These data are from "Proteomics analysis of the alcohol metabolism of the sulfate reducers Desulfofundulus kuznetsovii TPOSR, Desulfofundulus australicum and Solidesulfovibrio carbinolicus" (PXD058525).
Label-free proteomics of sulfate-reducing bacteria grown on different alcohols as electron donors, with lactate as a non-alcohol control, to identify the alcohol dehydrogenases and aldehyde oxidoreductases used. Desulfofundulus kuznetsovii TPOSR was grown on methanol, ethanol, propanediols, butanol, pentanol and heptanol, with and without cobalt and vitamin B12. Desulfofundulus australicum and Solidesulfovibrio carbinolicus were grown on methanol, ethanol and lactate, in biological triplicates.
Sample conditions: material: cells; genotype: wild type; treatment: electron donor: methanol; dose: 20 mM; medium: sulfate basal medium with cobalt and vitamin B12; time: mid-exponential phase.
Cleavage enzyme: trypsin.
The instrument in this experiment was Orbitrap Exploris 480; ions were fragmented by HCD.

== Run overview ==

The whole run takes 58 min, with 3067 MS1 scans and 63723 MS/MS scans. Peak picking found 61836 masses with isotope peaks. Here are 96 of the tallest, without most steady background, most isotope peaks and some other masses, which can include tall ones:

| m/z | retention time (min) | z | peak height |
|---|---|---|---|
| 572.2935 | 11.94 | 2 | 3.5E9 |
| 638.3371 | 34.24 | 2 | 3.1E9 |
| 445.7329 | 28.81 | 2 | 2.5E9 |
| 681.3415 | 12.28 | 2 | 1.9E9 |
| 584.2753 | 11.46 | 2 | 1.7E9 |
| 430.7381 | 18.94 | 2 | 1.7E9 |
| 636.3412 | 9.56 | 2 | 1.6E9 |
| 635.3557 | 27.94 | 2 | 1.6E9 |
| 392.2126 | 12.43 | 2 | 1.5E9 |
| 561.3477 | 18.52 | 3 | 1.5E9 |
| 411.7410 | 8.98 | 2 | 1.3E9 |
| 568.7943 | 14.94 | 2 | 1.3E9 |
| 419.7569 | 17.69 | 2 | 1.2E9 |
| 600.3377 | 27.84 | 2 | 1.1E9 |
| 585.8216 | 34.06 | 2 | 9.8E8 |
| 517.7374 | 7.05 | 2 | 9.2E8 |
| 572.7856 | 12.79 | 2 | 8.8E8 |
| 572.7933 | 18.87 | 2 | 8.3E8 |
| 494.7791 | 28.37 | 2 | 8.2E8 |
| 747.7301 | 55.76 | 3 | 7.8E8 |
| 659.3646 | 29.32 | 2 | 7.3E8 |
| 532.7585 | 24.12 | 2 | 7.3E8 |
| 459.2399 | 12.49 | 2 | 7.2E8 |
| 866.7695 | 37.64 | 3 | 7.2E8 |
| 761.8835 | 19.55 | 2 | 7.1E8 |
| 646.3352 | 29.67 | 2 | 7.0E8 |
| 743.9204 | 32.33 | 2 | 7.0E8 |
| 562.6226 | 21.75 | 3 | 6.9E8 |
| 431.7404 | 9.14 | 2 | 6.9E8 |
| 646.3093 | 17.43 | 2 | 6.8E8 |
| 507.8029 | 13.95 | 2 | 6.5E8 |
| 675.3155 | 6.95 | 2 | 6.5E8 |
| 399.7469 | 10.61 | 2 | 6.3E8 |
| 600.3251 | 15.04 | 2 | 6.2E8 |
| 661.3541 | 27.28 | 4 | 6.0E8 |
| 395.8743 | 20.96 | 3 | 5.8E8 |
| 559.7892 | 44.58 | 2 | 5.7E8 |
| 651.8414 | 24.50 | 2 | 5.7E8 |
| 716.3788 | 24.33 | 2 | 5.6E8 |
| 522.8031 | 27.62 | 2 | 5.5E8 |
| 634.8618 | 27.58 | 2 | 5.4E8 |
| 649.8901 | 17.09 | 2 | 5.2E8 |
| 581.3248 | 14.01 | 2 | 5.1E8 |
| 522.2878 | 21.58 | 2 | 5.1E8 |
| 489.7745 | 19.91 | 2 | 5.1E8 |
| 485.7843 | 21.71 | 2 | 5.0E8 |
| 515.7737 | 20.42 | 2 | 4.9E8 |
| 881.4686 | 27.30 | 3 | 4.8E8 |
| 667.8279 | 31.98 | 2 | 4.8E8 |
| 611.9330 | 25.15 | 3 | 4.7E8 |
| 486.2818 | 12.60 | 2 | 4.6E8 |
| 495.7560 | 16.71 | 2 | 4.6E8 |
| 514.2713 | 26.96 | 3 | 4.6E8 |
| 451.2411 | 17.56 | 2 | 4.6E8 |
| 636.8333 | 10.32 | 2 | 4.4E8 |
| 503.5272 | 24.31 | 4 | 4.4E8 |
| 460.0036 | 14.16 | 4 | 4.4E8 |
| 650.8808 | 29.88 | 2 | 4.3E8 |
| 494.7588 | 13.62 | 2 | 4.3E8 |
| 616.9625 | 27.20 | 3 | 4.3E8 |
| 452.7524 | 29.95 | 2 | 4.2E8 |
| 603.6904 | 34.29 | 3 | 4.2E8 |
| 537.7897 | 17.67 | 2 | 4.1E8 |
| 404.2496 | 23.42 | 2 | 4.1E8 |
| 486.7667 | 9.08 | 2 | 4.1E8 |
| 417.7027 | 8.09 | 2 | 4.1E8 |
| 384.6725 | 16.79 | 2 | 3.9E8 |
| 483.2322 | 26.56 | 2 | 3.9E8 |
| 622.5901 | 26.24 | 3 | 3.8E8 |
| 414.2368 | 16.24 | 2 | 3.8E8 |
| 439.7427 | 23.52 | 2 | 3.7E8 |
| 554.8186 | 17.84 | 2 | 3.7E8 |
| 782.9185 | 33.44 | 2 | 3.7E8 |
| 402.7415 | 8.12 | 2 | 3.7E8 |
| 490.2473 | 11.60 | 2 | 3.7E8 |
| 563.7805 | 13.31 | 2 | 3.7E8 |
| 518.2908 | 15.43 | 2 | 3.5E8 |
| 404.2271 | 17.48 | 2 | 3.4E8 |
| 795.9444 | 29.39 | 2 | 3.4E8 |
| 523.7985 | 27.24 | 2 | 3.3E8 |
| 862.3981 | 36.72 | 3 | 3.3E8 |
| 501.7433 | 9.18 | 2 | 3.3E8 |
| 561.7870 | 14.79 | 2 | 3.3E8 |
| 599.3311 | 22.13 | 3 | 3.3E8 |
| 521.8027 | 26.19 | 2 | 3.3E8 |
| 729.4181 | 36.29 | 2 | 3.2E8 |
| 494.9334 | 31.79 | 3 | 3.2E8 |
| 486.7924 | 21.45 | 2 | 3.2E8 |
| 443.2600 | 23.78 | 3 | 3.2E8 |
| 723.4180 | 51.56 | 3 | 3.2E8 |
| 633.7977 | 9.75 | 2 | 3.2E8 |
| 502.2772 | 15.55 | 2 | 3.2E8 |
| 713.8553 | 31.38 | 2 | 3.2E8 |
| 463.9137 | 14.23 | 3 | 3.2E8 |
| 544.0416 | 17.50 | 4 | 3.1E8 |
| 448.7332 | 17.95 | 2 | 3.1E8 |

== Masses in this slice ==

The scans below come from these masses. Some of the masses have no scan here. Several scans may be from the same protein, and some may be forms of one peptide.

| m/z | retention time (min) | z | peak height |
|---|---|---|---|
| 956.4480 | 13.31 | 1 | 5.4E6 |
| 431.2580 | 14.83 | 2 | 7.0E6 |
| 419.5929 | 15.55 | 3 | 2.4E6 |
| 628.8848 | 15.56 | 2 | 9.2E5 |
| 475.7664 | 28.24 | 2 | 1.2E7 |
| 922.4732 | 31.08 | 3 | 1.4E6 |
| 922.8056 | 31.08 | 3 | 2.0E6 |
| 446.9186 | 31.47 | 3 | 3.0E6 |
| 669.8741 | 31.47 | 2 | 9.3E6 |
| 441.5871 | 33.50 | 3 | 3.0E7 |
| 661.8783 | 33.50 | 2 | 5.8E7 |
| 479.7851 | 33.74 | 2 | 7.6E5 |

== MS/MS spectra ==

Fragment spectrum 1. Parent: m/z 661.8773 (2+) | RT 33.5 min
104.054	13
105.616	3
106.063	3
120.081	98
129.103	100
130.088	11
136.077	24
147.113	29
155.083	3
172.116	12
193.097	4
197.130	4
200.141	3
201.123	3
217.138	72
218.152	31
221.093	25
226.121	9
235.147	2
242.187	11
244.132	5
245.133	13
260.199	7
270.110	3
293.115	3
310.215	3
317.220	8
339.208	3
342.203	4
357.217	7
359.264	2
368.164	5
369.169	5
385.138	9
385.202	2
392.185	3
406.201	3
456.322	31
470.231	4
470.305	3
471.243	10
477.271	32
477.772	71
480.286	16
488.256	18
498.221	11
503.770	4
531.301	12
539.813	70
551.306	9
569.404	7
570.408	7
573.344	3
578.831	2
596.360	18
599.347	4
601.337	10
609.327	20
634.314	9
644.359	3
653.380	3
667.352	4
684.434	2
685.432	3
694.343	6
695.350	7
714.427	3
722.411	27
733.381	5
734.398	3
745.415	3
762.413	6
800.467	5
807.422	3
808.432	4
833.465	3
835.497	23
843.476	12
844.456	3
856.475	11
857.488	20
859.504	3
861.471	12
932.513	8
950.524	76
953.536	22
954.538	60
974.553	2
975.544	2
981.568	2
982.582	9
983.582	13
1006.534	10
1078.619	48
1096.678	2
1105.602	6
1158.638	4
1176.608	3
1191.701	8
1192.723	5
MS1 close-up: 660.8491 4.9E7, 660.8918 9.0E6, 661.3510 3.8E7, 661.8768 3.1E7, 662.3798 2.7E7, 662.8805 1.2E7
Call: MLKDLIEYVAK [very high, 99%]
Fragment assignments: imm. M 104.054, y1-H2O 129.103, y1-NH3 130.088, imm. Y 136.077, y1 147.113, y2-H2O 200.141, y2-NH3 201.123, a2 217.138, y2 218.152, int. LK 242.187, int. KD 244.132, b2 245.133, int. EY 293.115, y3 317.220, int. DLI 342.203, int. LKD 357.217, int. EYV 392.185, int. IEY 406.201, y4 480.286, b4 488.256, b8^2 503.770, y9-NH3^2 531.301, y9^2 539.813, a5 573.344, y10^2 596.360, b5 601.337, y5 609.327, b6 714.427, y6 722.411, y7 835.497, b7 843.476, y8-H2O 932.513, y8 950.524, b8 1006.534, y9 1078.619, b9 1105.602, b10-H2O 1158.638, y10 1191.701
Looks chimeric with: YGFPGDDIPVIK, 2+, precursor 660.85. Ions: b2 221.093, y2 260.199, b3 368.164, y4 456.322, y5 569.404, y6 684.434, y9 953.536

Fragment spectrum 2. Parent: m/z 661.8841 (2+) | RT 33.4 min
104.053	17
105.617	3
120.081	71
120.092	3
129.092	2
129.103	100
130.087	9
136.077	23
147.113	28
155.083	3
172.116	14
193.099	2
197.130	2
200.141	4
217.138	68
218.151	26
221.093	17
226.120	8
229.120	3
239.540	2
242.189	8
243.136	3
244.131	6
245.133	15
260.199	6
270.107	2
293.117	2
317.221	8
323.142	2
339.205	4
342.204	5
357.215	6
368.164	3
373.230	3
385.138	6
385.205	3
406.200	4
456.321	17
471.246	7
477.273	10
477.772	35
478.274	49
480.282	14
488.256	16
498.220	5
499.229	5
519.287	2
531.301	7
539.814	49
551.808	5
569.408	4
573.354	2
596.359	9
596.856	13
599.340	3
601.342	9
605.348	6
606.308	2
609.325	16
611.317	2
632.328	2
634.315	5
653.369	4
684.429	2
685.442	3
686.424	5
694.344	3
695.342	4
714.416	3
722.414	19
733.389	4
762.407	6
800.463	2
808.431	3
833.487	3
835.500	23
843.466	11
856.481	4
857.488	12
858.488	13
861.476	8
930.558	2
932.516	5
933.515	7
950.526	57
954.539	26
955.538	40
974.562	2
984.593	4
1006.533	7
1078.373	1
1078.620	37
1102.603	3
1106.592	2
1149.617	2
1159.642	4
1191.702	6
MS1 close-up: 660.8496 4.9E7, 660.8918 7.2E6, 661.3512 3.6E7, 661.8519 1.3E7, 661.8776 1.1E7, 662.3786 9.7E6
Same precursor as scan 1 and at about the same time. Shared peaks include scan 1's y5, y6, y7, y8, y9, y9^2, y10 and y10^2.
Call: MLKDLIEYVAK [high, 90%]
Fragment assignments: imm. M 104.053, y1-H2O 129.103, y1-NH3 130.087, imm. Y 136.077, y1 147.113, y2-H2O 200.141, a2 217.138, y2 218.151, int. DL 229.120, int. LK 242.189, int. IE 243.136, int. KD 244.131, b2 245.133, int. EY 293.117, y3 317.221, int. DLI 342.204, int. LKD 357.215, b3 373.230, int. IEY 406.200, int. DLIE 471.246, y4 480.282, b4 488.256, int. LIEY 519.287, y9-NH3^2 531.301, y9^2 539.814, y10^2 596.359, y10^2 isotope 596.856, b5 601.342, y5 609.325, parent-NH3^2 653.369, y6 722.414, y7 835.500, b7 843.466, y8-H2O 932.516, y8 950.526, b8 1006.533, y9 1078.620, y10 1191.702
Looks chimeric with: YGFPGDDIPVIK, 2+, precursor 660.85. Ions: b2 221.093, y2 260.199, b3 368.164, y4 456.321, y5 569.408, y6 684.429, y8 856.481

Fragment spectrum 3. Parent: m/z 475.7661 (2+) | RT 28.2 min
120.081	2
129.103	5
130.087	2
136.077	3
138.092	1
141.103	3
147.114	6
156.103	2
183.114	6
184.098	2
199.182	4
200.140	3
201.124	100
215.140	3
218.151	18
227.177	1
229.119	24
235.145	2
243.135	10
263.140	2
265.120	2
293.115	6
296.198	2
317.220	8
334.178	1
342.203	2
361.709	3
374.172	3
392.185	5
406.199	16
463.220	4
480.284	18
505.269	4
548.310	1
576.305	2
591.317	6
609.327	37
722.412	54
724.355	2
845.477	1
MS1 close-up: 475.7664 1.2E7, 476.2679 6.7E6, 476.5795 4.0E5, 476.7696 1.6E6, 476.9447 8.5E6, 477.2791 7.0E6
Compared with scan 1, this peptide measures about 372.22 Da lighter. Recurring here: that scan's y1, y2, y3, y4, y5 and y6. Moved by the same mass: scan 1's b5 to 229.119 (b2 here), b6 to 342.203 (b3 here).
Call: DLIEYVAK [very high, 99%]
Fragment assignments: y1-H2O 129.103, y1-NH3 130.087, imm. Y 136.077, y1 147.114, int. LI-CO 199.182, y2-H2O 200.140, a2 201.124, int. IE-CO 215.140, y2 218.151, int. LI 227.177, b2 229.119, int. YV-CO 235.145, int. IE 243.135, int. YV 263.140, int. EY-CO 265.120, int. EY 293.115, y3 317.220, int. YVA 334.178, b3 342.203, y6^2 361.709, int. EYV-H2O 374.172, int. EYV 392.185, int. IEY 406.199, int. EYVA 463.220, y4 480.284, int. IEYV 505.269, y5-H2O 591.317, y5 609.327, y6 722.412

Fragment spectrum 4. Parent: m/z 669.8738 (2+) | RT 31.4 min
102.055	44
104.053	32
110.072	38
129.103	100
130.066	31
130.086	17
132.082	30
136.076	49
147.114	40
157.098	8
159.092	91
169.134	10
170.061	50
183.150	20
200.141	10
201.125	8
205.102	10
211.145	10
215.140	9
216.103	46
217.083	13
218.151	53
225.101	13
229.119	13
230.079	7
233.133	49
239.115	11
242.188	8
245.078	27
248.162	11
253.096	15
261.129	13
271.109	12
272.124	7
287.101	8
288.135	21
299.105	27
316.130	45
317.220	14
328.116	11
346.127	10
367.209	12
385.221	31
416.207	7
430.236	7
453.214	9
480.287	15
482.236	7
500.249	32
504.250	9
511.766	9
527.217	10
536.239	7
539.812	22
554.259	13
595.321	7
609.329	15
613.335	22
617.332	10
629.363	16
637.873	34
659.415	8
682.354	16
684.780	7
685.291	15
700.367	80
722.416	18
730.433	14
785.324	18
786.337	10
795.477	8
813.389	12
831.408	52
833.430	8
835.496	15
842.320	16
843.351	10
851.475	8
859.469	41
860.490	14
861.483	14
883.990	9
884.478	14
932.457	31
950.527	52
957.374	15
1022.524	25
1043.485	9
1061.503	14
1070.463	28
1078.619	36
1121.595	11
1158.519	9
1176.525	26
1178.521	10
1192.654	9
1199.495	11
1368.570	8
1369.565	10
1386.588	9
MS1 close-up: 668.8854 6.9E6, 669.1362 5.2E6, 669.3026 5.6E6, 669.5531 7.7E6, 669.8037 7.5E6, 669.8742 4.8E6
Against scan 2, the neutral mass is about 15.98 Da heavier. Shared peaks include scan 2's y3, y4, y5, y6, y7, y8, y9 and y9^2. Shifted by that mass: scan 2's b5 to 617.332, b8 to 1022.524.
Call: M(ox)LKDLIEYVAK [very high, 99%]
Fragment assignments: imm. E 102.055, imm. M 104.053, y1-H2O 129.103, y1-NH3 130.086, imm. Y 136.076, y1 147.114, y2-H2O 200.141, y2-NH3 201.125, y2 218.151, a2 233.133, b2 261.129, y3 317.220, b7^2 430.236, y4 480.287, b4 504.250, b8^2 511.766, y9^2 539.812, y5 609.329, b5 617.332, parent-CH4SO^2 637.873, y6 722.416, y7 835.496, b7 859.469, y8 950.527, b8 1022.524, y9 1078.619, b9 1121.595
Looks chimeric with: WEIDPSHAYNDGIDETMSIDHTK, 4+, precursor 669.30. Ions: y2 248.162, b2 316.130, y3 385.221, y4 500.249, y5 613.335, y6 700.367, y7 831.408, y8 932.457, y9 1061.503, y10 1176.525

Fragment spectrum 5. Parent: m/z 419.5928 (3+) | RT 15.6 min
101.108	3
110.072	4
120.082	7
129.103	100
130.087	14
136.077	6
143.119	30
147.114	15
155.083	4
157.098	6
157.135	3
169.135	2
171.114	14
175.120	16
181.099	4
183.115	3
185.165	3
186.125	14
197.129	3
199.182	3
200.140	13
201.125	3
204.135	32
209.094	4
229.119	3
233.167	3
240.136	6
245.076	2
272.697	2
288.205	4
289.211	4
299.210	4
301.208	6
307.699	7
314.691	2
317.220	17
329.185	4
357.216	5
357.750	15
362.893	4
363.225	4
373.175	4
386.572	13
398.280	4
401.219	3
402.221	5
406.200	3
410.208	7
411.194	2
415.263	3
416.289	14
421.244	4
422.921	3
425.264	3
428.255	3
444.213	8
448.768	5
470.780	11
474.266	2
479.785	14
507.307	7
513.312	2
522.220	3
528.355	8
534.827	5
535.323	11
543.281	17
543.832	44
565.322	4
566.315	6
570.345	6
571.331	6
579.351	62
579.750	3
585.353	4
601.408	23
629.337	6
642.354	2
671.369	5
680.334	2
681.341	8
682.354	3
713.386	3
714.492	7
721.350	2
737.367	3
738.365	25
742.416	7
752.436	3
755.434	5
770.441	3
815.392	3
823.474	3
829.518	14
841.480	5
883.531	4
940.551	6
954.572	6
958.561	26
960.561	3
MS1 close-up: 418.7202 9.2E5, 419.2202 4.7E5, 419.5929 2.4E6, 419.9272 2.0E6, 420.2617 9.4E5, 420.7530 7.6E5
Call: VAKEDLGKVIGK [very high, 99%]
Fragment assignments: imm. K 101.108, y1-H2O 129.103, y1-NH3 130.087, a2 143.119, y1 147.114, b2 171.114, y2-H2O 186.125, int. AK 200.140, int. DL-CO 201.125, y2 204.135, int. DL 229.119, int. ED 245.076, y5^2 272.697, b3 299.210, y6^2 301.208, y3 317.220, int. AKE 329.185, y7^2 357.750, y10^3 362.893, y10^3 isotope 363.225, int. KED 373.175, y11^3 386.572, y4-H2O 398.280, y8^2 415.263, y4 416.289, b8^2 421.244, b4 428.255, int. AKED 444.213, b9^2 470.780, y9^2 479.785, y10-H2O^2 534.827, y10-NH3^2 535.323, b5 543.281, y10^2 543.832, y11-H2O^2 570.345, y11^2 579.351, y6 601.408, b7 713.386, y7 714.492, b8-H2O 823.474, y8 829.518, b8 841.480, b9 940.551, y9 958.561

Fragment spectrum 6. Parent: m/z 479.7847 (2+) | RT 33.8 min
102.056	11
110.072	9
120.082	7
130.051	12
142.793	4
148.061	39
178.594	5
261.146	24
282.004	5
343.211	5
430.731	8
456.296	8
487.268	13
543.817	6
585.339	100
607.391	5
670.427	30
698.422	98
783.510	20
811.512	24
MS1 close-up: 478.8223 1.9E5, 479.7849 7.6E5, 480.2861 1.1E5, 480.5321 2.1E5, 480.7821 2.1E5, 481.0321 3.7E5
Call: RSVLEILE [very high, 99%]
Fragment assignments: imm. E 102.056, y1-H2O 130.051, y1 148.061, y2 261.146, b3 343.211, b4 456.296, b5 585.339, a6 670.427, b6 698.422, a7 783.510, b7 811.512

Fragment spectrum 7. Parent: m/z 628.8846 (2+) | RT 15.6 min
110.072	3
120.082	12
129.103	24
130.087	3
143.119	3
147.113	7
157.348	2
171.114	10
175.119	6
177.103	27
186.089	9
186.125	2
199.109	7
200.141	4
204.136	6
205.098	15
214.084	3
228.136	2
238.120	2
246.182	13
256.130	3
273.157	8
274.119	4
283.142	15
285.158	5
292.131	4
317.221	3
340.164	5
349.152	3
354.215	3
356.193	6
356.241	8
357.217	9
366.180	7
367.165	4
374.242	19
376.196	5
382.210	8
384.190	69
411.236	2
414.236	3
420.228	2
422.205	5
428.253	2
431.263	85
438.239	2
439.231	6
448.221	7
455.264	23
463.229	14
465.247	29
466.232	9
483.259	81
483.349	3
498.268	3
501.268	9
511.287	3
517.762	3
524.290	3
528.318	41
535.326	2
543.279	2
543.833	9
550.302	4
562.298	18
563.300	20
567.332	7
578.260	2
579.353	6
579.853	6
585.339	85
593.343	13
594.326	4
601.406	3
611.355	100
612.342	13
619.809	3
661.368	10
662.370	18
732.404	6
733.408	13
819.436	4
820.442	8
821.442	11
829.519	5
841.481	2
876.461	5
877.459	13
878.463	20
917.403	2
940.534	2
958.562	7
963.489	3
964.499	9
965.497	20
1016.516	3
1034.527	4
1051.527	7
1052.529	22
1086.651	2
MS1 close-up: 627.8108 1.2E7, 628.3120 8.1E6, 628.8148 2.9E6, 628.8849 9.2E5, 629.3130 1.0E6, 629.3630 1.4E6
Same neutral mass as scan 5, at another charge and at about the same time. Recurring here: scan 5's y1, y2, y3, y6, y8, y9, y10^2 and y11^2.
Call: VAKEDLGKVIGK [high, 90%]
Fragment assignments: y1-H2O 129.103, y1-NH3 130.087, a2 143.119, y1 147.113, b2 171.114, y2-H2O 186.125, y2 204.136, y3 317.221, b4 428.253, y10-NH3^2 535.326, b5 543.279, y10^2 543.833, y11^2 579.353, y11^2 isotope 579.853, y6 601.406, y8 829.519, b8 841.481, y9 958.562, y10 1086.651

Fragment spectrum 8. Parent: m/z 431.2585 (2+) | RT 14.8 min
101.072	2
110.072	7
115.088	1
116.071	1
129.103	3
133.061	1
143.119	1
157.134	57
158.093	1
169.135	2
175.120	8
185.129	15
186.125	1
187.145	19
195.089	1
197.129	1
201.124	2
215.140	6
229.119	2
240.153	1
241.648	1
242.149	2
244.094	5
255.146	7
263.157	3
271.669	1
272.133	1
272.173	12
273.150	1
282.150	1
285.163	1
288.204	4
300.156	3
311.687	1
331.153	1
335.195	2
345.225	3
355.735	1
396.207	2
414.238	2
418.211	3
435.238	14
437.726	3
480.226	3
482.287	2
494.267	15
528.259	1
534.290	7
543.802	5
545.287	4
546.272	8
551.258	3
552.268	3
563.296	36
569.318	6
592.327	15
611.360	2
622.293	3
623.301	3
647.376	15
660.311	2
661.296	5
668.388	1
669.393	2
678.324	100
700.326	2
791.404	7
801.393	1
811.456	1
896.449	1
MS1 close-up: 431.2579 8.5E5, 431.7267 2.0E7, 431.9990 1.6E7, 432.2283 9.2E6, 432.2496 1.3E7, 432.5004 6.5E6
Call: TILGAASTK [high, 90%]
Fragment assignments: y1-H2O 129.103, a2 187.145, b2-H2O 197.129, b2 215.140, y3 335.195, y6 534.290, y7 647.376
Looks chimeric with: HGDVAAAVSHGLR, 3+, precursor 430.56. Ions: y1 175.120, b2 195.089, y2 288.204, y3 345.225, y4 482.287, b6 551.258, y5 569.318, b7 622.293, y6 668.388

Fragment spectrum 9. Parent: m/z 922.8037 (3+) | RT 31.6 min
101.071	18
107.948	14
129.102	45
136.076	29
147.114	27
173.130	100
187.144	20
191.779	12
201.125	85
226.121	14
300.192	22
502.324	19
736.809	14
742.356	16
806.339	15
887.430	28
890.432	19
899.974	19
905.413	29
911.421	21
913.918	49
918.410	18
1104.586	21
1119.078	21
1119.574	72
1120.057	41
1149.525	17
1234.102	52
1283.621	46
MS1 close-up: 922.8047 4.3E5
Call: SLVDNPDQVHVSEIEGEQ(deam)TSVIELK [moderate, 80%]; or anything else [very low, 20%]
Fragment assignments: imm. Q 101.071, y1-H2O 129.102, y1 147.114, a2 173.130, b2 201.125, b3 300.192, y4 502.324, y16^2 899.974, y10 1104.586, y20^2 1119.574, y22^2 1234.102, y23^2 1283.621

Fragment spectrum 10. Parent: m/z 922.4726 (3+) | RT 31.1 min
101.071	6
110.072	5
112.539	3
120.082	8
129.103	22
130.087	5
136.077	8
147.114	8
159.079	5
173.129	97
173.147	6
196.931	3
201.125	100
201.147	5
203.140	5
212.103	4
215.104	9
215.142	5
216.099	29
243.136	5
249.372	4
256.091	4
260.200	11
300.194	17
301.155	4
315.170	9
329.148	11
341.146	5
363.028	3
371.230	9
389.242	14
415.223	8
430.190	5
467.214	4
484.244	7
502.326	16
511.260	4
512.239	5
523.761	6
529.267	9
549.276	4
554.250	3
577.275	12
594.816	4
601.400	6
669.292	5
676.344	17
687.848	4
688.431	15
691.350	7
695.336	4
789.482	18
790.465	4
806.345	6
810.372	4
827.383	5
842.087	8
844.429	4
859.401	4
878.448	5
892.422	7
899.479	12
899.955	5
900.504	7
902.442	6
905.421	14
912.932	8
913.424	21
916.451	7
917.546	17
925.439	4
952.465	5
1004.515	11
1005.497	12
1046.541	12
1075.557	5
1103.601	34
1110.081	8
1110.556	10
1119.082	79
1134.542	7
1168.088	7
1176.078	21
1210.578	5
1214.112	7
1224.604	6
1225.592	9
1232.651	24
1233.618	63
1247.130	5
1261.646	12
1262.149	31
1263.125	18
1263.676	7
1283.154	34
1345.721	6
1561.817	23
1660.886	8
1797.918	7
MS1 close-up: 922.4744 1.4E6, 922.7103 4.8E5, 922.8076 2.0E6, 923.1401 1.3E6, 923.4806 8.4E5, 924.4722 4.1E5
Call: SLVDNPDQVHVSEIEGEQTSVIELK [very high, 99%]
Fragment assignments: imm. Q 101.071, imm. H 110.072, y1-H2O 129.103, y1-NH3 130.087, y1 147.114, a2 173.129, b2 201.125, int. NP 212.103, int. VD 215.104, int. EI-CO 215.142, int. EI 243.136, y2 260.200, b3 300.194, int. VDN 329.148, y3-H2O 371.230, y3 389.242, b4 415.223, y4 502.326, b5-H2O 511.260, b5-NH3 512.239, b5 529.267, int. PDQVH 577.275, y5 601.400, int. PDQVHV 676.344, y6 688.431, y7 789.482, y16^2 899.479, y8-NH3 900.504, y8 917.546, y18-NH3^2 1004.515, y10 1103.601, y20-H2O^2 1110.081, y20-NH3^2 1110.556, y20^2 1119.082, y22-H2O^2 1224.604, y11 1232.651, y22^2 1233.618, y23^2 1283.154, y12 1345.721, y14 1561.817, y15 1660.886, y16 1797.918

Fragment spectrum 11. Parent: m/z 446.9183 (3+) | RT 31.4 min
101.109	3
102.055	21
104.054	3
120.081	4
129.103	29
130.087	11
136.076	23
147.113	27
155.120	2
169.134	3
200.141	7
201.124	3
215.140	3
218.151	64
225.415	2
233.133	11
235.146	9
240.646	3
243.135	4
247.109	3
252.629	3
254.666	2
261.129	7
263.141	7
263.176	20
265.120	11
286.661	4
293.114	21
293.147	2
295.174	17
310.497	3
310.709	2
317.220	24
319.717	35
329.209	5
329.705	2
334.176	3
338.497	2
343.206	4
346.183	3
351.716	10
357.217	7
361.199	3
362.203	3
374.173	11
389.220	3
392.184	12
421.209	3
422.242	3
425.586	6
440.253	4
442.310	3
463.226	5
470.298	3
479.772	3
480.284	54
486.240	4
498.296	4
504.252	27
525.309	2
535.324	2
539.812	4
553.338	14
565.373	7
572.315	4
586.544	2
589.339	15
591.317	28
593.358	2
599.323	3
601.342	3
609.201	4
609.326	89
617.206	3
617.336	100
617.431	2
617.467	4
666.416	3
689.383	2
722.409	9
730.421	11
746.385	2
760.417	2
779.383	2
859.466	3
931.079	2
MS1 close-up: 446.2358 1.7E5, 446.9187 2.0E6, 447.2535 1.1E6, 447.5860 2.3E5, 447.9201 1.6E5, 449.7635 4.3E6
Same neutral mass as scan 4, at another charge and at about the same time. The peaks in common include scan 4's b7, y1, y2, y3, y4, y5, y6 and y9^2.
Call: M(ox)LKDLIEYVAK [very high, 99%]
Fragment assignments: imm. K 101.109, imm. E 102.055, imm. M 104.054, y1-H2O 129.103, y1-NH3 130.087, imm. Y 136.076, y1 147.113, y2-H2O 200.141, y2-NH3 201.124, int. IE-CO 215.140, y2 218.151, a2 233.133, int. YV-CO 235.146, y4^2 240.646, int. IE 243.135, b4^2 252.629, b2 261.129, int. YV 263.141, int. EY-CO 265.120, int. EY 293.114, y3 317.220, int. YVA 334.176, int. LKD 357.217, int. EYV-H2O 374.173, b3 389.220, int. EYV 392.184, parent-CH4SO^3 425.586, b4-CH4SO 440.253, int. LKDL 470.298, y4 480.284, b4-H2O 486.240, b4 504.252, y9^2 539.812, b5-CH4SO 553.338, a5 589.339, y5-H2O 591.317, b5-H2O 599.323, y5 609.326, b5 617.336, y6 722.409, b6 730.421, b7 859.466

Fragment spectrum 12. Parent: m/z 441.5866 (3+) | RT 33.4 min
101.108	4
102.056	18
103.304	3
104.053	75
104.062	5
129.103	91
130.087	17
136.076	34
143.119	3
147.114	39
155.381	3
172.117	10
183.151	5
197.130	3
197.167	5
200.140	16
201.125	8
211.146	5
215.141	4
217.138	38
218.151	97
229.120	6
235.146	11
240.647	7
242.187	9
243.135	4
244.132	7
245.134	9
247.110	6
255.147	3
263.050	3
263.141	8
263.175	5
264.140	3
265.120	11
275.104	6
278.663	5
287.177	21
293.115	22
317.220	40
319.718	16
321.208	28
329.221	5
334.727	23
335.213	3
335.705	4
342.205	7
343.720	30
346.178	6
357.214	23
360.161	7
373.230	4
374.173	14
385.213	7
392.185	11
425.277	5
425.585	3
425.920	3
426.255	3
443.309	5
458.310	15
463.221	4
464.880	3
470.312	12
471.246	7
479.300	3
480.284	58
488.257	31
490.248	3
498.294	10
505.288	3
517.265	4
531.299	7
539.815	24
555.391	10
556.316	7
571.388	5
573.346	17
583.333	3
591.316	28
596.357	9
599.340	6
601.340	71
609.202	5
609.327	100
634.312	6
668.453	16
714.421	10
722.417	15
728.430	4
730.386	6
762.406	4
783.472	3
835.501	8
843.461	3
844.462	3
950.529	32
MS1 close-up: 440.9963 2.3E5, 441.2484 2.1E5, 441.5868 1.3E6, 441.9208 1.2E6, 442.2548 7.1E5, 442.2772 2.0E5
The same neutral mass as scan 1, at another charge and at about the same time. The peaks in common include scan 1's y3, y4, y5, y6, y7, y8, y9^2 and y10^2.
Call: MLKDLIEYVAK [very high, 99%]
Fragment assignments: imm. K 101.108, imm. E 102.056, imm. M 104.053, y1-H2O 129.103, y1-NH3 130.087, imm. Y 136.076, y1 147.114, y2-H2O 200.140, y2-NH3 201.125, int. IE-CO 215.141, a2 217.138, y2 218.151, int. DL 229.120, int. YV-CO 235.146, y4^2 240.647, int. LK 242.187, int. IE 243.135, int. KD 244.132, b2 245.134, int. YV 263.141, int. EY-CO 265.120, int. EY-H2O 275.104, int. EY 293.115, y3 317.220, int. DLI 342.205, int. LKD 357.214, b3 373.230, int. EYV-H2O 374.173, int. EYV 392.185, int. EYVA 463.221, int. DLIE 471.246, y4 480.284, b4 488.257, y9-NH3^2 531.299, y9^2 539.815, a5 573.346, b5-H2O 583.333, y5-H2O 591.316, y10^2 596.357, b5 601.340, y5 609.327, b6 714.421, y6 722.417, y7 835.501, b7 843.461, b7 isotope 844.462, y8 950.529

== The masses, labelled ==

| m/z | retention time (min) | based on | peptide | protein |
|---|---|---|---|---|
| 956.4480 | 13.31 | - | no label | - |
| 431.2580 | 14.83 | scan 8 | TILGAASTK | khpA |
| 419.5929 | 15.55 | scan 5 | VAKEDLGKVIGK | khpA |
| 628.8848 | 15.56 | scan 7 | VAKEDLGKVIGK | khpA |
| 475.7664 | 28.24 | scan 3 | DLIEYVAK | khpA |
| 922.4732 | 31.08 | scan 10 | SLVDNPDQVHVSEIEGEQTSVIELK | khpA |
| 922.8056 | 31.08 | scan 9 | SLVDNPDQVHVSEIEGEQ(deam)TSVIELK (uncertain) | khpA, if the peptide is right |
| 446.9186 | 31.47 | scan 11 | M(ox)LKDLIEYVAK | khpA |
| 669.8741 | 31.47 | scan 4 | M(ox)LKDLIEYVAK | khpA |
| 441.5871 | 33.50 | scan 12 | MLKDLIEYVAK | khpA |
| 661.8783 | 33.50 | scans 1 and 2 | MLKDLIEYVAK | khpA |
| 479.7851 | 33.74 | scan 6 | RSVLEILE | khpA |

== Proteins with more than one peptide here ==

- Scans 1, 2, 3, 4, 5, 6, 7, 8, 10, 11 and 12: 6 peptides of RNA-binding protein KhpA (khpA, A0A4P6HHH5, Solidesulfovibrio carbinolicus). These scans cover residues 1-48, 58-66 and 70-77 of its 77 residues. Scan 9 may belong here too.